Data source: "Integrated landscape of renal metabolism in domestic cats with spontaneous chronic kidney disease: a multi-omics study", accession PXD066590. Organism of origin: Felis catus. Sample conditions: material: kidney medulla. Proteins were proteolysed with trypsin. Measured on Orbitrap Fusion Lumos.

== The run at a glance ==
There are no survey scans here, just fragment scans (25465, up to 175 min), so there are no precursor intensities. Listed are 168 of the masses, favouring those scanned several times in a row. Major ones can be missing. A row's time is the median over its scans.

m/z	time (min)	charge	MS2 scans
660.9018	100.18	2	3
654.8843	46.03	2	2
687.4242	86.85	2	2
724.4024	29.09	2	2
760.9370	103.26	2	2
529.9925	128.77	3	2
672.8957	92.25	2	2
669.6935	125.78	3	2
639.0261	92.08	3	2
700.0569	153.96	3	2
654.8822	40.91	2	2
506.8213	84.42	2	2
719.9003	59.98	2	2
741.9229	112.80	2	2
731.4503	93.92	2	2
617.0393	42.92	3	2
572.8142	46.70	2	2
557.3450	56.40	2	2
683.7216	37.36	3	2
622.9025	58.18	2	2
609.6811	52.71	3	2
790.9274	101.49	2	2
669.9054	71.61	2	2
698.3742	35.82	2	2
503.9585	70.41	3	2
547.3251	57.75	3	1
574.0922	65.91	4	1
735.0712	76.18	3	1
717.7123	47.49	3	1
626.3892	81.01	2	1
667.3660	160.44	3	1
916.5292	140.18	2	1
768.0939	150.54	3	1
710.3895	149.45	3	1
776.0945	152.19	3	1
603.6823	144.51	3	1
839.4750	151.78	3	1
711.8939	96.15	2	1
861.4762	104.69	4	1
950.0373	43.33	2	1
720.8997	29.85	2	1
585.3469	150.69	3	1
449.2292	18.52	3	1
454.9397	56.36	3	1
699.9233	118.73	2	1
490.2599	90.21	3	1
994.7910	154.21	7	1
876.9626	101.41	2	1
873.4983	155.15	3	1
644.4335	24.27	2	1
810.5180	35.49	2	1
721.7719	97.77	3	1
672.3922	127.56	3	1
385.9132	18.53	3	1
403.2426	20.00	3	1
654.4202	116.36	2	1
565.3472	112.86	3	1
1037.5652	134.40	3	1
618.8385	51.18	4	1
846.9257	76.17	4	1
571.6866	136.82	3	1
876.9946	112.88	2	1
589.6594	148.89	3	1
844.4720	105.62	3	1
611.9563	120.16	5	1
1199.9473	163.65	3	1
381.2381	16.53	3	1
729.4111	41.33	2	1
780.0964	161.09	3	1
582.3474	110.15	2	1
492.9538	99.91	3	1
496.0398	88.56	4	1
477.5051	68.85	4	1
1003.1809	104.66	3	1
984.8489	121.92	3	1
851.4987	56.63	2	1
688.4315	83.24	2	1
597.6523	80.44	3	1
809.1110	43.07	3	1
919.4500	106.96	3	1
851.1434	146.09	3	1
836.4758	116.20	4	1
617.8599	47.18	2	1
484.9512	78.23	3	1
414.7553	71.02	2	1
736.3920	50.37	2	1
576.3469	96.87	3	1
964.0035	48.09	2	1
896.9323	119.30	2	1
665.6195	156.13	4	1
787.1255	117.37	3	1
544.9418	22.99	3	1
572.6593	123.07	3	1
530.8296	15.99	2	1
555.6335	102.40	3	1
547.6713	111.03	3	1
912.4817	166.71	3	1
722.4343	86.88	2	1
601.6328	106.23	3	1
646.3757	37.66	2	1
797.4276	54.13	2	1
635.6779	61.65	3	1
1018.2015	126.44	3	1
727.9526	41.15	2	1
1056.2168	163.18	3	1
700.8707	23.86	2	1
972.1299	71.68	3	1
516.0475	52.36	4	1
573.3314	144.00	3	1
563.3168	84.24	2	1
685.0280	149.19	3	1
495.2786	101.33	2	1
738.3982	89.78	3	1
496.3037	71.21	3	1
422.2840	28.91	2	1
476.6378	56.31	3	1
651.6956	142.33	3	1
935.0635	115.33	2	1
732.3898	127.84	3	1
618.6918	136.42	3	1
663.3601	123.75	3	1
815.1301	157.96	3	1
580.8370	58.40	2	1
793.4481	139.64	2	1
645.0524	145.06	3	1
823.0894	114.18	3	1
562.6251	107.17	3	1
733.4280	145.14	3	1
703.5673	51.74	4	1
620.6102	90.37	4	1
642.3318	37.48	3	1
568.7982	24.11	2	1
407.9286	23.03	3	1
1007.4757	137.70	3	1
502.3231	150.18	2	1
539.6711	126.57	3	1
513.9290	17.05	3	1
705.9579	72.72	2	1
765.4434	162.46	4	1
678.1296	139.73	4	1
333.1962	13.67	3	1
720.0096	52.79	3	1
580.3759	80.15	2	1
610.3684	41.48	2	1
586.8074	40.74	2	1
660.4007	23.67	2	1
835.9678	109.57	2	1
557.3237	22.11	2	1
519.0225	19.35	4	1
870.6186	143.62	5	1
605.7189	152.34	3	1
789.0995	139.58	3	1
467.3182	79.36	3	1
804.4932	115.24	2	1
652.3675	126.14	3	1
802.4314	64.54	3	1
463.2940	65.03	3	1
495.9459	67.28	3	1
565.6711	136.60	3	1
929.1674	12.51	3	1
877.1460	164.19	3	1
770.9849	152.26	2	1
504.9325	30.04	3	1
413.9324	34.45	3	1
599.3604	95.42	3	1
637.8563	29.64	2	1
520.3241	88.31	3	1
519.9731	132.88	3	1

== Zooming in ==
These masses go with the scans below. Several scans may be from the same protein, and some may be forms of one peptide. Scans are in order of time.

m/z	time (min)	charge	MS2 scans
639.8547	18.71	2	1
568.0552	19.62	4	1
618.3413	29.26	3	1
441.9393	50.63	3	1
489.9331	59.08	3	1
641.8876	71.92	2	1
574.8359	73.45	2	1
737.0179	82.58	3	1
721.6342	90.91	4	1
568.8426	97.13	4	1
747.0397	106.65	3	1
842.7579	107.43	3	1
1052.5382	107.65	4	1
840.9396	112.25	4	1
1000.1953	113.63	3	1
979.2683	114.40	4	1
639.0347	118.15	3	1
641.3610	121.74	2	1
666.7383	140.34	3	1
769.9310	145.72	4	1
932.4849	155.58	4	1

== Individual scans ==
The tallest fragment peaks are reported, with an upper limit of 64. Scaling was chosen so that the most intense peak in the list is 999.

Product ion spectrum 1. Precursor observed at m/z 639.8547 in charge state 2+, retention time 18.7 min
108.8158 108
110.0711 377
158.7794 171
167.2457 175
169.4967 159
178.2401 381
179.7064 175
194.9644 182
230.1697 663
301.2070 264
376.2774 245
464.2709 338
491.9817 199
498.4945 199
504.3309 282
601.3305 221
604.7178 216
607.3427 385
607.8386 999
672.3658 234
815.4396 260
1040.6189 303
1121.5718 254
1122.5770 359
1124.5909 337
Likeliest peptide: [+229.1629]-AYHAAC[+57.0215]K[+229.1629] (secure)
Assignments: 230.1697 [tag ion], 607.3427 [y3], 110.0711 [immonium H], 464.2709 [b2], 301.2070 [b1], 815.4396 [y5], 376.2774 [y1], 672.3658 [b4], 601.3305 [b3]

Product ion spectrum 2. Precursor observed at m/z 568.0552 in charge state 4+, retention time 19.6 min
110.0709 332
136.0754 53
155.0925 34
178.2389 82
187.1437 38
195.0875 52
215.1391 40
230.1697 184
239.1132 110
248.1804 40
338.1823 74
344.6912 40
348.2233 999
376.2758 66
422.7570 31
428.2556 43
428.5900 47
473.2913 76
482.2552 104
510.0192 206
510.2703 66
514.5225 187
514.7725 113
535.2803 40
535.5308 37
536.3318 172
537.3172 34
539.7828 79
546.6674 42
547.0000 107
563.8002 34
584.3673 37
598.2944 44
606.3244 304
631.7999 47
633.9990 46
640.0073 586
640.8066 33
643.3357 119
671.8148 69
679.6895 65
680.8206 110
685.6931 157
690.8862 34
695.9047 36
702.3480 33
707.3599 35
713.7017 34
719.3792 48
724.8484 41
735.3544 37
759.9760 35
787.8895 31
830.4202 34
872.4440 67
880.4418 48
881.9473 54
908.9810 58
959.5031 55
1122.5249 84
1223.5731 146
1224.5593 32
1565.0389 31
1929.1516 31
Likeliest peptide: ITHTGQAYDDK[+229.1629]DYRK[+229.1629] (secure)
Assignments: 348.2233 [y3++], 640.0073 [y12+++], 110.0709 [immonium H], 606.3244 [y11+++], 514.5225 [y13++++], 230.1697 [tag ion], 685.6931 [y13+++], 514.7725 [y13++++ 13C], 239.1132 [int(TH)], 539.7828 [y14++++], 473.2913 [int(DK[+229.1629])], 510.2703 [b5], 376.2758 [y1], 908.9810 [y11++], 959.5031 [y12++], 136.0754 [immonium Y], 719.3792 [y14+++], 428.5900 [y6+++ 13C], 428.2556 [y6+++], 215.1391 [b2], 187.1437 [a2], 584.3673 [y5++], 690.8862 [y7-NH3++], 563.8002 [precursor-NH3++++], 787.8895 [b12++]

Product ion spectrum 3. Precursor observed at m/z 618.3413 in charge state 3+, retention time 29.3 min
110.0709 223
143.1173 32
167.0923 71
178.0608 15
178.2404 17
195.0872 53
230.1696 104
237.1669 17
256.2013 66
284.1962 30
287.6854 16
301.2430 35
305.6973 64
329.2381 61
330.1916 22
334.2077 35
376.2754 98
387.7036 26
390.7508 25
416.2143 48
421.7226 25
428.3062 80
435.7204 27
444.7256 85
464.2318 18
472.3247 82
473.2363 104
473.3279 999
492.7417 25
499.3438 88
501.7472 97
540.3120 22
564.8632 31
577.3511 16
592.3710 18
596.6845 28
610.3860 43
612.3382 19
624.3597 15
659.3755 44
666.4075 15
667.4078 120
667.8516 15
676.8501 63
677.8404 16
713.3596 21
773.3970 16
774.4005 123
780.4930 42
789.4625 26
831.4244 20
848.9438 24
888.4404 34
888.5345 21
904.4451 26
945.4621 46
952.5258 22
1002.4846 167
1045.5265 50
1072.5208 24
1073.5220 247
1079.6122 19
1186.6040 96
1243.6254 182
Likeliest peptide: [+229.1629]-VVAC[+57.0215]DGGGGALGHPK[+229.1629] (secure)
Assignments: 473.3279 [y2], 1073.5220 [b10], 110.0709 [immonium H], 1243.6254 [b12], 1002.4846 [b9], 774.4005 [b5], 667.4078 [y4], 230.1696 [tag ion], 376.2754 [y1], 1186.6040 [b11], 499.3438 [b3], 428.3062 [b2], 167.0923 [int(GH-CO)], 305.6973 [y3++], 329.2381 [b1], 195.0872 [int(GH)], 1045.5265 [a10], 945.4621 [b8], 659.3755 [b4], 610.3860 [y3], 780.4930 [y5], 334.2077 [y4++], 301.2430 [a1], 888.4404 [b7], 390.7508 [y5++], 540.3120 [y10++], 713.3596 [y13++], 831.4244 [b6], 612.3382 [precursor-H2O+++], 1079.6122 [y10], 237.1669 [y2++], 677.8404 [y12++]

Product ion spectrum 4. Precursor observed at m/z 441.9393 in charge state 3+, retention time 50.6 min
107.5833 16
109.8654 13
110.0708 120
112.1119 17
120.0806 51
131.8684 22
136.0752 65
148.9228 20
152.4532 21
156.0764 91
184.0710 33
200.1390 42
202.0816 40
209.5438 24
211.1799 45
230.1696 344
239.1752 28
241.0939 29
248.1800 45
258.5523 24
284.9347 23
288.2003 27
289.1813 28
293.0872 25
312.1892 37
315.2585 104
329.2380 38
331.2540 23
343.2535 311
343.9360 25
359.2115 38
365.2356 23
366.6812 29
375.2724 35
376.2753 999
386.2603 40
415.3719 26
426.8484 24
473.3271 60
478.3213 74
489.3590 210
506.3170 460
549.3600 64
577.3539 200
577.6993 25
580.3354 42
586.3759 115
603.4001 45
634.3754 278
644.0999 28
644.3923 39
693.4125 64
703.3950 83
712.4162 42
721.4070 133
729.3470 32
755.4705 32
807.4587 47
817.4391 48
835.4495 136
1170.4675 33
Likeliest peptide: [+229.1629]-LYAGSNIK[+229.1629] (secure)
Assignments: 376.2753 [y1], 506.3170 [b2], 230.1696 [tag ion], 343.2535 [b1], 634.3754 [b4], 489.3590 [y2], 577.3539 [b3], 835.4495 [b6], 721.4070 [b5], 586.3759 [y3-NH3], 315.2585 [a1], 703.3950 [b5-H2O], 478.3213 [a2], 136.0752 [immonium Y], 693.4125 [a5], 549.3600 [a3], 817.4391 [b6-H2O], 807.4587 [a6], 603.4001 [y3], 202.0816 [int(SN)], 184.0710 [int(SN-H2O)]

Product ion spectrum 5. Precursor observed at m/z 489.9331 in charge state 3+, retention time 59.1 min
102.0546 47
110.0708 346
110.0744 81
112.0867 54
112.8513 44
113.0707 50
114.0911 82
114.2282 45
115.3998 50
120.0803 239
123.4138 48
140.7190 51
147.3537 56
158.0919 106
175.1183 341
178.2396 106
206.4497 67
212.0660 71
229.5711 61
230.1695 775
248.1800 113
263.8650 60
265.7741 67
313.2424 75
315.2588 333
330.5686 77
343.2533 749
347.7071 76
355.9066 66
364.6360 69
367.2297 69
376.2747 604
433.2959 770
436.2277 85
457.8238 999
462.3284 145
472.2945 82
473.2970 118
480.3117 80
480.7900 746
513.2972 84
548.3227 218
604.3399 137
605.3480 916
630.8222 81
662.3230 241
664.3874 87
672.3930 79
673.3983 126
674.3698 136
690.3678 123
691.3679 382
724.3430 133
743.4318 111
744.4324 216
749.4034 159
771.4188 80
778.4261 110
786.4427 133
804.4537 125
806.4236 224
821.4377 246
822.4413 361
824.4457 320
Likeliest peptide: not identified

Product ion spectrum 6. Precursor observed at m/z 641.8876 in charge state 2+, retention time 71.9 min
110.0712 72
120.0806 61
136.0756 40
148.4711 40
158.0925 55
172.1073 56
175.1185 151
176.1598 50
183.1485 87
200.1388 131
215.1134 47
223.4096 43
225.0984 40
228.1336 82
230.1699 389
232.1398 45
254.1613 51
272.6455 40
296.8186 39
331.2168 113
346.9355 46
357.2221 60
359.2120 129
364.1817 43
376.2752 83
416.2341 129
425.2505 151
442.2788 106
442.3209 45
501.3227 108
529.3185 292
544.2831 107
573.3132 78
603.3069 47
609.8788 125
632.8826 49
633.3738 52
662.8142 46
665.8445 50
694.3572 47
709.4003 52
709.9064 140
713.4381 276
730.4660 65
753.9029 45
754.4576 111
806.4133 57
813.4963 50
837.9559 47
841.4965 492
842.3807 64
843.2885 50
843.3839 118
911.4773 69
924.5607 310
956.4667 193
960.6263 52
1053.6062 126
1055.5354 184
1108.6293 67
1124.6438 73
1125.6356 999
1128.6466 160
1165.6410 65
Likeliest peptide: [+229.1629]-EGILAQPLGR (secure)
Assignments: 841.4965 [b6], 230.1699 [tag ion], 924.5607 [y9], 529.3185 [b3], 713.4381 [b5], 425.2505 [y4-NH3], 175.1185 [y1], 359.2120 [b1], 416.2341 [b2], 331.2168 [a1], 754.4576 [y7], 501.3227 [a3], 442.2788 [y4], 158.0925 [y1-NH3], 633.3738 [precursor-NH3++], 813.4963 [a6], 632.8826 [precursor-H2O++], 215.1134 [y2-NH3], 232.1398 [y2]

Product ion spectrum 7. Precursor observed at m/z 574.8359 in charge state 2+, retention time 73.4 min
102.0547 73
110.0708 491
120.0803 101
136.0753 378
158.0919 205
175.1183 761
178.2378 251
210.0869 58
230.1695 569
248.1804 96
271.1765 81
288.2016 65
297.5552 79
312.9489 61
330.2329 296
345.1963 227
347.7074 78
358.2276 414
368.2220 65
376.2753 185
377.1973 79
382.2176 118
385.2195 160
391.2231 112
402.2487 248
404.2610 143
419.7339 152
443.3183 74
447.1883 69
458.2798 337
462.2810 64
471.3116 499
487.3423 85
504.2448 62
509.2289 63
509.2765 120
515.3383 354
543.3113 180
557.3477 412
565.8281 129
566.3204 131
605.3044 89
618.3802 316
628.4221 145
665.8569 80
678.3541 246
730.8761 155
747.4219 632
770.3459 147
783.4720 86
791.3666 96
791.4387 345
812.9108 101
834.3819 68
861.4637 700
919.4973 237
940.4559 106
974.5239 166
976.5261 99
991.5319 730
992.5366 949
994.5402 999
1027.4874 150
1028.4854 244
Likeliest peptide: [+229.1629]-QLFENLR (secure)
Assignments: 175.1183 [y1], 861.4637 [b5], 747.4219 [b4], 230.1695 [tag ion], 471.3116 [b2], 358.2276 [b1], 791.4387 [y6], 618.3802 [b3], 330.2329 [a1], 402.2487 [y3], 678.3541 [y5], 158.0919 [y1-NH3], 385.2195 [y3-NH3], 566.3204 [precursor-NH3++], 565.8281 [precursor-H2O++], 120.0803 [immonium F], 271.1765 [y2-NH3], 443.3183 [a2], 102.0547 [immonium E], 288.2016 [y2], 504.2448 [int(LFEN)]

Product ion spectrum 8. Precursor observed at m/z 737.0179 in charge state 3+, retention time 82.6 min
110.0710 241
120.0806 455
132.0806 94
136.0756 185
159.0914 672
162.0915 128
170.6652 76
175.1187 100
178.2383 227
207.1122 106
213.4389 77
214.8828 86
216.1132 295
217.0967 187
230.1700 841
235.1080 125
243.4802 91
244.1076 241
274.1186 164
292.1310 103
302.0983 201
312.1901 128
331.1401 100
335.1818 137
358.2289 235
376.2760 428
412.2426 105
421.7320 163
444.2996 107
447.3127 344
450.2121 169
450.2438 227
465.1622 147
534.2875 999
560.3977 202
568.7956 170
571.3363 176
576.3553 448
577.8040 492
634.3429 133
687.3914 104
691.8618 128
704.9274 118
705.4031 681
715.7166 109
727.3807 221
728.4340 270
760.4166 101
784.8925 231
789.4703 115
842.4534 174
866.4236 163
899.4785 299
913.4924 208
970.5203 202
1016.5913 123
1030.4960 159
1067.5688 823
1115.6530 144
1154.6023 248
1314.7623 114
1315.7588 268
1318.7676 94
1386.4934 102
Likeliest peptide: unassigned

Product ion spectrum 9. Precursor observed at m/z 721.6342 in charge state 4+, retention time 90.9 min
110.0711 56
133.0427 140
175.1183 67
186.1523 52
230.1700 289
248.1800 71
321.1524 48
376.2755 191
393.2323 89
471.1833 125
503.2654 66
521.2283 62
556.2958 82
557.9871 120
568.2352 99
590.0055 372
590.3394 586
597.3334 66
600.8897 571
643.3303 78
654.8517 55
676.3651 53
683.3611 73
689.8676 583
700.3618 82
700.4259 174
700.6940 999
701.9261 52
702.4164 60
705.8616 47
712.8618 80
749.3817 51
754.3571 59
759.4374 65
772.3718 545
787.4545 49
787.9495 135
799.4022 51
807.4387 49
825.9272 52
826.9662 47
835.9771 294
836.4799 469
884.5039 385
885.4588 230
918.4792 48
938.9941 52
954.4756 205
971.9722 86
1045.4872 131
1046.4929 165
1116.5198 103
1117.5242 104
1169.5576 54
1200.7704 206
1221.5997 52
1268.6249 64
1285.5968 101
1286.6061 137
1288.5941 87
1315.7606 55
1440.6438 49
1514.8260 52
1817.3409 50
Likeliest peptide: [+229.1629]-YYSELC[+57.0215]APPGNSDPEQLK[+229.1629]K[+229.1629] (secure)
Assignments: 590.3394 [y12+++ 13C], 600.8897 [y6++], 772.3718 [b4], 836.4799 [y11++ 13C], 884.5039 [y12++], 590.0055 [y12+++], 835.9771 [y11++], 230.1700 [tag ion], 885.4588 [b5], 1200.7704 [y6], 376.2755 [y1], 1046.4929 [b6 13C], 133.0427 [immonium C(cam)], 1045.4872 [b6], 471.1833 [int(PGNSD)], 1117.5242 [b7 13C], 1116.5198 [b7], 568.2352 [int(PPGNSD)], 393.2323 [b1], 556.2958 [b2], 643.3303 [b3], 754.3571 [b4-H2O], 701.9261 [y8++], 787.4545 [y10++], 826.9662 [y11-H2O++]

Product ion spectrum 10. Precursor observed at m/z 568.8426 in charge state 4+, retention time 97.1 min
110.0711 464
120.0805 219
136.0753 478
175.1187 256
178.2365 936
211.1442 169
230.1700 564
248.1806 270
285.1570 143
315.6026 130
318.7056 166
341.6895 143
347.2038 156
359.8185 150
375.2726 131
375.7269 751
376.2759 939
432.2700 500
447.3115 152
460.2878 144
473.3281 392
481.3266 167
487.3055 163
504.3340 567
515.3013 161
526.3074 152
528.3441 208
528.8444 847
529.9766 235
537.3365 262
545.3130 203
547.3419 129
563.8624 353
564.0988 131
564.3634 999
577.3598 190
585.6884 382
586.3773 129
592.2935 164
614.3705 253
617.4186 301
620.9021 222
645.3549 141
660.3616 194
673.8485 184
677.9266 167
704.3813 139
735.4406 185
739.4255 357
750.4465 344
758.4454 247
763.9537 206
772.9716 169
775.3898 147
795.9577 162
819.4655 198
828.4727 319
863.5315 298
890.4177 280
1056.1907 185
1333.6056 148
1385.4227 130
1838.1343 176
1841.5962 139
Likeliest peptide: [+229.1629]-K[+229.1629]VAAIDALNDGELQK[+229.1629] (secure)
Assignments: 564.3634 [b7++], 376.2759 [y1], 528.8444 [b6++], 504.3340 [y2], 230.1700 [tag ion], 828.4727 [b12++], 617.4186 [y3], 620.9021 [b8++], 763.9537 [b11++], 819.4655 [b12-H2O++], 735.4406 [b10++], 677.9266 [b9++], 487.3055 [y2-NH3]

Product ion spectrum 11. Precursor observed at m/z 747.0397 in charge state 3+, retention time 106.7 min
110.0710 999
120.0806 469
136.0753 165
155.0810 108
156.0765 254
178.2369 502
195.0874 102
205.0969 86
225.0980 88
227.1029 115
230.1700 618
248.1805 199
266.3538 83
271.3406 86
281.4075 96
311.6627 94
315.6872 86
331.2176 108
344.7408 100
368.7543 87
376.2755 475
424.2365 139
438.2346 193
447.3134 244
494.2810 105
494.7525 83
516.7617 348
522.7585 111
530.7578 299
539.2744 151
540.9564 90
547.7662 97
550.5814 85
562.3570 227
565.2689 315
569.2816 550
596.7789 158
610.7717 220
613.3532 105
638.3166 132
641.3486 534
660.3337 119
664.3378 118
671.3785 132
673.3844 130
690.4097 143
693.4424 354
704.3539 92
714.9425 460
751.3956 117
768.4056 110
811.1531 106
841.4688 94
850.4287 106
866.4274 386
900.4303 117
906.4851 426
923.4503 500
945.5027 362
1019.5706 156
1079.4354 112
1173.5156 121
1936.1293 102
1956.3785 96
Likeliest peptide: unknown

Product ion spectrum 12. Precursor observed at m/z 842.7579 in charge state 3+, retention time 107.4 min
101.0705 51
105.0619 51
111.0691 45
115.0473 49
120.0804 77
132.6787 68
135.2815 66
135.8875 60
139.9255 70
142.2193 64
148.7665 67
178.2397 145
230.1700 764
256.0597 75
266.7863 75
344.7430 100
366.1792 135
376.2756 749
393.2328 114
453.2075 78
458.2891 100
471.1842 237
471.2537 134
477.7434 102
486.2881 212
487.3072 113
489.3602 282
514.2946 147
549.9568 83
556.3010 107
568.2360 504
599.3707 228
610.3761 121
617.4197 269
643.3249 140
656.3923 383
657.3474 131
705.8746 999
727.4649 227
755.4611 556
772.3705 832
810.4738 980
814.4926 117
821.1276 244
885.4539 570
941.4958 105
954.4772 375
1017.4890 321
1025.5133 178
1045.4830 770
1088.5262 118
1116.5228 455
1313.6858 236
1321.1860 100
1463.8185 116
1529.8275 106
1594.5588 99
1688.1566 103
Against scan 9, this peptide measures about 357.26 Da lighter. Recurring here: scan 9's b1, b2, b3, b4, b5, b6, b7 and y1. Shifted by that mass, divided by the ion's charge: that scan's y11++ to 657.3474 (y10++ here), y12++ to 705.8746 (y11++ here).
Likeliest peptide: [+229.1629]-YYSELC[+57.0215]APPGNSDPEQLK[+229.1629] (secure)
Assignments: 705.8746 [y11++], 772.3705 [b4], 1045.4830 [b6], 230.1700 [tag ion], 376.2756 [y1], 885.4539 [b5], 568.2360 [int(PPGNSD)], 1116.5228 [b7], 1017.4890 [a6], 489.3602 [y2], 617.4197 [y3], 471.1842 [int(PGNSD)], 1313.6858 [y10], 643.3249 [b3], 366.1792 [int(PPGN)], 657.3474 [y10++], 1088.5262 [a7], 393.2328 [b1], 556.3010 [b2], 453.2075 [int(PPGNS)], 101.0705 [immonium Q]

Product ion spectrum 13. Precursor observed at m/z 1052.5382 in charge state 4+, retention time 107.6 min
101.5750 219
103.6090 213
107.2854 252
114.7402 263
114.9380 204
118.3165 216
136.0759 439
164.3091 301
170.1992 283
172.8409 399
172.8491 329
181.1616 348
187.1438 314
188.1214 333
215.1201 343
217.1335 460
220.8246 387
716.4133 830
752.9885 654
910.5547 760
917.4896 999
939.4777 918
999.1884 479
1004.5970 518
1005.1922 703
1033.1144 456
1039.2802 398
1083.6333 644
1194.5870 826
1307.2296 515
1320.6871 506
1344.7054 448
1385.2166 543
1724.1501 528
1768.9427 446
Likeliest peptide: [+229.1629]-SAQSLSNYNPFEDEDDTGSTVSEK[+229.1629]EDVK[+229.1629]AK[+229.1629] (probable)
Assignments: 917.4896 [b7], 716.4133 [b5], 1194.5870 [b9], 910.5547 [y10++], 1005.1922 [y21+++], 752.9885 [y7++], 1083.6333 [y14++], 1385.2166 [y19++], 1004.5970 [y12++], 1320.6871 [y18++], 1033.1144 [y13++], 136.0759 [immonium Y]

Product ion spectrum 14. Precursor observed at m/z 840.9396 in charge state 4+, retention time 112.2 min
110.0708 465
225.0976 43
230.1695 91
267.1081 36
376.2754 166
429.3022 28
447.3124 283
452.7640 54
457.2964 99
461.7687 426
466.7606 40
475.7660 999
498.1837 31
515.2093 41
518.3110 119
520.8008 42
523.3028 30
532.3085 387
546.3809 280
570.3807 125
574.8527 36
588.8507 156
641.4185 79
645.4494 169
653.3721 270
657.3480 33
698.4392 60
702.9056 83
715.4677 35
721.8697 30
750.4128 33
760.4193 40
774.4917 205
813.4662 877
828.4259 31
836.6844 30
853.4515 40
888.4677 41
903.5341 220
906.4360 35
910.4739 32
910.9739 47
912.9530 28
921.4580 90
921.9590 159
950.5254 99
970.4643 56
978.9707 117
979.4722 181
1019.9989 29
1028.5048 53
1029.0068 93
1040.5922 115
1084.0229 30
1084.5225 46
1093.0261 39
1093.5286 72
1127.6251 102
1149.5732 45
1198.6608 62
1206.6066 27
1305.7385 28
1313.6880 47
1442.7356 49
Likeliest peptide: none found

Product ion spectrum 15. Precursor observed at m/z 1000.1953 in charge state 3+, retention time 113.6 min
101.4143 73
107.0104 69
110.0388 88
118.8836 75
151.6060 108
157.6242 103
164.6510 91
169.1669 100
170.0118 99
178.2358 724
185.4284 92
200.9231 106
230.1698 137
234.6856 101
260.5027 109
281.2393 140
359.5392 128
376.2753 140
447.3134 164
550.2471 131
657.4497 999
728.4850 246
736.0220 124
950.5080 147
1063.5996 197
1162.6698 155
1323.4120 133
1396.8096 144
Likeliest peptide: YDNSLK[+229.1629]IVSNASC[+57.0215]TTNC[+57.0215]LAPLAK[+229.1629] (probable)
Assignments: 657.4497 [y4], 728.4850 [y5], 1063.5996 [b7], 447.3134 [y2], 1162.6698 [b8], 950.5080 [b6], 376.2753 [y1], 230.1698 [tag ion]

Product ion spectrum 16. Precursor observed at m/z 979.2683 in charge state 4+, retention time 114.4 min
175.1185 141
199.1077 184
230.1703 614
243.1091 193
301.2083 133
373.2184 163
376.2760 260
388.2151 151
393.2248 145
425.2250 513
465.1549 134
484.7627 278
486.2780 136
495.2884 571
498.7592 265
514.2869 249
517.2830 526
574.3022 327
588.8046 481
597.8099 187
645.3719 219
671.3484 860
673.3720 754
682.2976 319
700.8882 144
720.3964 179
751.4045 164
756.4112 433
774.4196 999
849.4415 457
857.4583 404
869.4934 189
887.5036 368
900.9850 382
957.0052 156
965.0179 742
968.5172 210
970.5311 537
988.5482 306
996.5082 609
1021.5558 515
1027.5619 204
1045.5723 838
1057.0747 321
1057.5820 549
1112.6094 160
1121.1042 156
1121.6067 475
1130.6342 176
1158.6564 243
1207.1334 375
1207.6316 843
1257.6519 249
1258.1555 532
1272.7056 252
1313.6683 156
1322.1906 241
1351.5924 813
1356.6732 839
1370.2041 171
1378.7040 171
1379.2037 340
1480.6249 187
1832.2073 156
Likeliest peptide: [+229.1629]-ATDGVTLTGINQTGDQALQSK[+229.1629]PSSDLSVPSNPTR (secure)
Assignments: 774.4196 [b6], 671.3484 [y6], 1207.6316 [y21++ 13C], 1356.6732 [y13], 1045.5723 [b9], 673.3720 [b5], 965.0179 [y16++], 230.1703 [tag ion], 1057.5820 [y18++ 13C], 970.5311 [y9], 1258.1555 [y22++ 13C], 517.2830 [b3], 1021.5558 [y17++], 756.4112 [b6-H2O], 900.9850 [y15++], 1207.1334 [y21++], 887.5036 [b7], 1379.2037 [y24++ 13C], 574.3022 [b4], 1057.0747 [y18++], 988.5482 [b8], 1272.7056 [b11], 1257.6519 [y22++], 1158.6564 [b10], 645.3719 [a5], 1027.5619 [b9-H2O], 243.1091 [int(NQ)], 869.4934 [b7-H2O], 199.1077 [int(PT)], 1378.7040 [y24++], 373.2184 [y3], 1121.1042 [y19++], 175.1185 [y1], 301.2083 [b1]
Further peaks fit a co-eluting peptide: [+229.1629]-HQPQEFPTYVEPTNDEIC[+57.0215]EAFR (3+), giving 393.2248 [y3], 495.2884 [b2], 682.2976 [y5], 720.3964 [b4], 849.4415 [b5], 996.5082 [b6], 1351.5924 [y11]

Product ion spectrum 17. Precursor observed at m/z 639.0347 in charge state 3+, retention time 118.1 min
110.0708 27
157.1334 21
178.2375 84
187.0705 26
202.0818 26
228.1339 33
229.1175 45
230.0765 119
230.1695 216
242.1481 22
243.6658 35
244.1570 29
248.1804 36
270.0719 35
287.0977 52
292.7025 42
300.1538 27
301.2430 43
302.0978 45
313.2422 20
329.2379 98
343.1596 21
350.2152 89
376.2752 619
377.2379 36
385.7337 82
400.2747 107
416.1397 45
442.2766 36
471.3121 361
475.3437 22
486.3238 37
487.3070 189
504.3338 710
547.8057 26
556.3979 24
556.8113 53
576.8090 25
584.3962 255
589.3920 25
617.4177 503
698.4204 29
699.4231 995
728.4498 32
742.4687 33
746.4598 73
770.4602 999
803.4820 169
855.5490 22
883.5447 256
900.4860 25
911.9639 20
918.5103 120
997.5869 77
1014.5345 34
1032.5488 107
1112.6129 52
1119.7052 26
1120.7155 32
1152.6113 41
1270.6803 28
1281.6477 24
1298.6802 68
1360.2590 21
Against scan 10, this peptide measures about 357.26 Da lighter. The peaks in common include that scan's y1, y2 and y3.
Likeliest peptide: [+229.1629]-VAAIDALNDGELQK[+229.1629] (secure)
Assignments: 770.4602 [b6], 699.4231 [b5], 504.3338 [y2], 376.2752 [y1], 617.4177 [y3], 471.3121 [b3], 883.5447 [b7], 584.3962 [b4], 230.1695 [tag ion], 487.3070 [y2-NH3], 803.4820 [y5], 918.5103 [y6], 230.0765 [int(ND)], 400.2747 [b2], 1032.5488 [y7], 329.2379 [b1], 997.5869 [b8], 746.4598 [y4], 1298.6802 [b11], 1112.6129 [b9], 287.0977 [int(NDG)], 302.0978 [int(DGE)], 229.1175 [int(ID)], 416.1397 [int(NDGE)], 301.2430 [a1], 1152.6113 [b10-NH3], 486.3238 [y2-H2O], 1014.5345 [y7-H2O], 742.4687 [a6], 228.1339 [int(LN)], 728.4498 [y4-H2O], 244.1570 [y2-NH3++], 1270.6803 [a11], 300.1538 [int(AID)], 202.0818 [int(ND-CO)], 187.0705 [int(DA)], 556.3979 [a4], 1281.6477 [b11-NH3], 855.5490 [a7], 242.1481 [int(LQ)], 343.1596 [int(LND)]

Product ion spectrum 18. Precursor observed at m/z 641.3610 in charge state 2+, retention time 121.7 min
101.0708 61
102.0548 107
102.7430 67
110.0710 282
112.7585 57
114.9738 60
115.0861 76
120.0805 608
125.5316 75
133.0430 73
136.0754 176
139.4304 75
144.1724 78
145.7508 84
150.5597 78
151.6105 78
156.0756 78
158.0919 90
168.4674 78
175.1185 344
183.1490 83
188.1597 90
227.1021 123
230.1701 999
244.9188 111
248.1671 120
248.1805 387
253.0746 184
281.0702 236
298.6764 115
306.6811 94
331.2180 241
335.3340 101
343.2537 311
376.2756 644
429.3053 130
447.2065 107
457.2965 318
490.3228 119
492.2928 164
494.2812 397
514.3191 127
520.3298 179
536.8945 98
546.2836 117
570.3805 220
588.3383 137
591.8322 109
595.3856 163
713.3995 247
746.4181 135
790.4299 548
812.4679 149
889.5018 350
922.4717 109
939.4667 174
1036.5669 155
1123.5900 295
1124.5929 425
Likeliest peptide: [+229.1629]-LNGFEVFAR (secure)
Assignments: 230.1701 [tag ion], 120.0805 [immonium F], 790.4299 [b5], 889.5018 [b6], 175.1185 [y1], 457.2965 [b2], 343.2537 [b1], 939.4667 [y8], 492.2928 [y4], 1036.5669 [b7], 429.3053 [a2], 514.3191 [b3], 102.0548 [immonium E], 158.0919 [y1-NH3]

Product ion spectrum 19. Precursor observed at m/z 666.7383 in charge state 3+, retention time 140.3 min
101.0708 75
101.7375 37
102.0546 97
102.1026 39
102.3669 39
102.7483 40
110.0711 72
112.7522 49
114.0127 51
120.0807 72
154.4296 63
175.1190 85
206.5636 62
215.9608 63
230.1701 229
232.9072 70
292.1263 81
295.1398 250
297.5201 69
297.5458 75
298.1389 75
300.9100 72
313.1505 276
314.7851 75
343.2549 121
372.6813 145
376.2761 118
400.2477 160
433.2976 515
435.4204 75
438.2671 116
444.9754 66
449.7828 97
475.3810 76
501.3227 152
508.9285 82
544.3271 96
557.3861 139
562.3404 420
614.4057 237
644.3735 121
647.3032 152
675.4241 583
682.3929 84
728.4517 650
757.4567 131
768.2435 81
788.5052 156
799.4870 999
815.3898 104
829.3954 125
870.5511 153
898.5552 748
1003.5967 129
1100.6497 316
Likeliest peptide: [+229.1629]-LTGLNAVPSQILEGK[+229.1629] (secure)
Assignments: 799.4870 [b6], 898.5552 [b7], 728.4517 [b5], 675.4241 [y4], 433.2976 [y2], 562.3404 [y3], 1100.6497 [y8], 313.1505 [int(PSQ)], 295.1398 [int(PSQ-H2O)], 614.4057 [b4], 230.1701 [tag ion], 788.5052 [y5], 501.3227 [b3], 1003.5967 [y7], 343.2549 [b1], 376.2761 [y1], 449.7828 [y6-H2O++], 102.0546 [immonium E], 544.3271 [y3-H2O], 101.0708 [immonium Q]
Further peaks fit a co-eluting peptide: [+229.1629]-AC[+57.0215]ADPAAGSVILLENLR (3+), giving 175.1190 [y1], 644.3735 [y5], 647.3032 [b4], 757.4567 [y6], 815.3898 [b6]

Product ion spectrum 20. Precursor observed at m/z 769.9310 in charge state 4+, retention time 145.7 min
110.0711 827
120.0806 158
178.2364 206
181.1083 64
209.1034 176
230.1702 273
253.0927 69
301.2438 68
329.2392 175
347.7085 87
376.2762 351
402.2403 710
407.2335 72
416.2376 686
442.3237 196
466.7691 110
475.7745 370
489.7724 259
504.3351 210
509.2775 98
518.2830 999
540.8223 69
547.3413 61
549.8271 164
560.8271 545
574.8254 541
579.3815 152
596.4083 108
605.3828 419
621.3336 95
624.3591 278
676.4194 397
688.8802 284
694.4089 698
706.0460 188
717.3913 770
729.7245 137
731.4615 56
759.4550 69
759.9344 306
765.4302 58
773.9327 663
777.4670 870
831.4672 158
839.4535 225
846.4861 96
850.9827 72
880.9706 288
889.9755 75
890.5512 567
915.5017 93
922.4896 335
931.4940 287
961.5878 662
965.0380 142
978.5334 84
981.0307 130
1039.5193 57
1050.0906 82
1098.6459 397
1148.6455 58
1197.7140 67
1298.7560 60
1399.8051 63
Likeliest peptide: [+229.1629]-VIHDHFGIVEGLMTTVHAITATQK[+229.1629] (secure)
Assignments: 518.2830 [b7++], 777.4670 [y5], 110.0711 [immonium H], 717.3913 [b11++], 694.4089 [b4], 416.2376 [b5++], 773.9327 [b12++], 961.5878 [y7], 890.5512 [y6], 574.8254 [b8++], 605.3828 [y3], 676.4194 [y4], 1098.6459 [y8], 376.2762 [y1], 880.9706 [b14-H2O++], 931.4940 [b15-H2O++], 688.8802 [b10++], 624.3591 [b9++], 230.1702 [tag ion], 489.7724 [b6++], 839.4535 [b13++], 504.3351 [y2], 442.3237 [b2], 706.0460 [b17+++], 209.1034 [int(HA)], 329.2392 [b1], 549.8271 [y8++], 831.4672 [b5], 120.0806 [immonium F], 579.3815 [b3], 965.0380 [y16++], 729.7245 [b18+++], 981.0307 [b16-H2O++], 509.2775 [b7-H2O++], 915.5017 [y15++], 347.7085 [b4++], 978.5334 [b6], 1050.0906 [y18++], 889.9755 [b14++], 407.2335 [b5-H2O++], 850.9827 [y14++], 540.8223 [y8-H2O++], 253.0927 [int(HD)], 759.4550 [y5-H2O], 301.2438 [a1], 1197.7140 [y9], 181.1083 [int(HA-CO)], 1399.8051 [y11], 1298.7560 [y10], 765.4302 [precursor-H2O++++], 1148.6455 [b8]

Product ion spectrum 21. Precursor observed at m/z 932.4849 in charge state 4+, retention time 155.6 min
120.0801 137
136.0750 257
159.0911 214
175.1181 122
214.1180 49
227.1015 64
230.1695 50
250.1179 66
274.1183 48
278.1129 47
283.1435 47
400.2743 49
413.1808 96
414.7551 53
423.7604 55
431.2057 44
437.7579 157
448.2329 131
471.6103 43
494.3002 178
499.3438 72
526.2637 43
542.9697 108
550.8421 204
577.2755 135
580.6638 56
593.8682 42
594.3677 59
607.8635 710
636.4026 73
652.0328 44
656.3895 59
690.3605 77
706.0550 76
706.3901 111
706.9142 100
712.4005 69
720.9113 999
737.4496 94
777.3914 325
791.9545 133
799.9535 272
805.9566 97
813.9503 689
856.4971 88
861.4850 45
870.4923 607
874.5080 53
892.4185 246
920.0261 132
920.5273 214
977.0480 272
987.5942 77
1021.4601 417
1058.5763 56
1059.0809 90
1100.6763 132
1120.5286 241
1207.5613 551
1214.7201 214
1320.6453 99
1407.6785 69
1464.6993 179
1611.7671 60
Likeliest peptide: [+229.1629]-AVVHTHLLNPEWLVNYFGSLSVEDSLEC[+57.0215]LR (secure)
Assignments: 720.9113 [b11++], 607.8635 [b9++], 813.9503 [b12++], 870.4923 [b13++], 1207.5613 [y10], 1021.4601 [y8], 777.3914 [y6], 977.0480 [b15++], 136.0750 [immonium Y], 892.4185 [y7], 1120.5286 [y9], 1214.7201 [b9], 920.5273 [b14++ 13C], 159.0911 [immonium W], 550.8421 [b8++], 1464.6993 [y13], 494.3002 [b7++], 437.7579 [b6++], 120.0801 [immonium F], 577.2755 [y4], 920.0261 [b14++], 1100.6763 [b8], 448.2329 [y3], 175.1181 [y1], 706.3901 [b16+++ 13C], 542.9697 [b12+++], 1320.6453 [y11], 413.1808 [int(PEW)], 737.4496 [b5], 1059.0809 [b16++ 13C], 856.4971 [b6-H2O], 987.5942 [b7], 690.3605 [y5], 706.0550 [b16+++], 636.4026 [b4], 499.3438 [b3], 712.4005 [b11-NH3++], 1407.6785 [y12], 250.1179 [int(NY-CO)], 227.1015 [int(PE)], 1611.7671 [y14], 656.3895 [b10++], 1058.5763 [b16++], 580.6638 [b13+++], 874.5080 [b6], 230.1695 [tag ion], 400.2743 [b2], 214.1180 [int(VN)], 278.1129 [int(NY)], 861.4850 [b13-H2O++], 431.2057 [y3-NH3], 526.2637 [int(PEWL)]

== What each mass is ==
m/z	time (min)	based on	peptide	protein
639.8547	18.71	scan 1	[+229.1629]-AYHAAC[+57.0215]K[+229.1629]	PACSIN2
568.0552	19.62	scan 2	ITHTGQAYDDK[+229.1629]DYRK[+229.1629]	NDUFS6
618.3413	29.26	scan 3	[+229.1629]-VVAC[+57.0215]DGGGGALGHPK[+229.1629]	NDUFS6
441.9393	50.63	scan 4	[+229.1629]-LYAGSNIK[+229.1629]	TXNRD1
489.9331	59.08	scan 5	unassigned	-
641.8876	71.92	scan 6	[+229.1629]-EGILAQPLGR	HSD17B14
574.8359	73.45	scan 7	[+229.1629]-QLFENLR	PGM2
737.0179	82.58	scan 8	unassigned	-
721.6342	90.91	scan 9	[+229.1629]-YYSELC[+57.0215]APPGNSDPEQLK[+229.1629]K[+229.1629]	PGM2
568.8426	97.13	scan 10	[+229.1629]-K[+229.1629]VAAIDALNDGELQK[+229.1629]	ST13
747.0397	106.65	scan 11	unassigned	-
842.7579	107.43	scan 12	[+229.1629]-YYSELC[+57.0215]APPGNSDPEQLK[+229.1629]	PGM2
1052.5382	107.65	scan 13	[+229.1629]-SAQSLSNYNPFEDEDDTGSTVSEK[+229.1629]EDVK[+229.1629]AK[+229.1629]	PACSIN2
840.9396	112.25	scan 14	unassigned	-
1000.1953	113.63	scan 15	YDNSLK[+229.1629]IVSNASC[+57.0215]TTNC[+57.0215]LAPLAK[+229.1629]	GAPDH
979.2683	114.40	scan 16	[+229.1629]-ATDGVTLTGINQTGDQALQSK[+229.1629]PSSDLSVPSNPTR	PACSIN2
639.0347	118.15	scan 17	[+229.1629]-VAAIDALNDGELQK[+229.1629]	ST13
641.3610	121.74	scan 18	[+229.1629]-LNGFEVFAR	ITGAV
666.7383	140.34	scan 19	[+229.1629]-LTGLNAVPSQILEGK[+229.1629]	ITGAV
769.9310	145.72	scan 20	[+229.1629]-VIHDHFGIVEGLMTTVHAITATQK[+229.1629]	GAPDH
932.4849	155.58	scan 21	[+229.1629]-AVVHTHLLNPEWLVNYFGSLSVEDSLEC[+57.0215]LR	CLTC

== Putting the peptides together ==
- Scans 1, 13 and 16: 3 peptides of Protein kinase C and casein kinase substrate in neurons 2 (PACSIN2, A0ABI7Y6R8). These scans cover residues 213-219 and 375-438 of its 541 residues.
- Scans 2 and 3: 2 peptides of NADH dehydrogenase [ubiquinone] iron-sulfur protein 6, mitochondrial (NDUFS6, A0ABI7VNU6). These scans cover residues 39-53 and 84-98 of its 125 residues.
- Scans 7, 9 and 12: 3 peptides of Phosphoglucomutase 2 (PGM2, A0ABI7YVM4). These scans cover residues 492-498 and 568-586 of its 612 residues.
- Scans 10 and 17: 2 peptides of STI1 domain-containing protein (ST13, A0ABI8ABR4). These scans cover residues 118-132 of its 369 residues.
- Scans 15 and 20: 2 peptides of Glyceraldehyde-3-phosphate dehydrogenase (GAPDH, Q9N2D5). These scans cover residues 138-184 of its 333 residues.
- Scans 18 and 19: 2 peptides of Integrin subunit alpha V (ITGAV, A0ABI7YCS4). These scans cover residues 360-368 and 409-423 of its 1061 residues.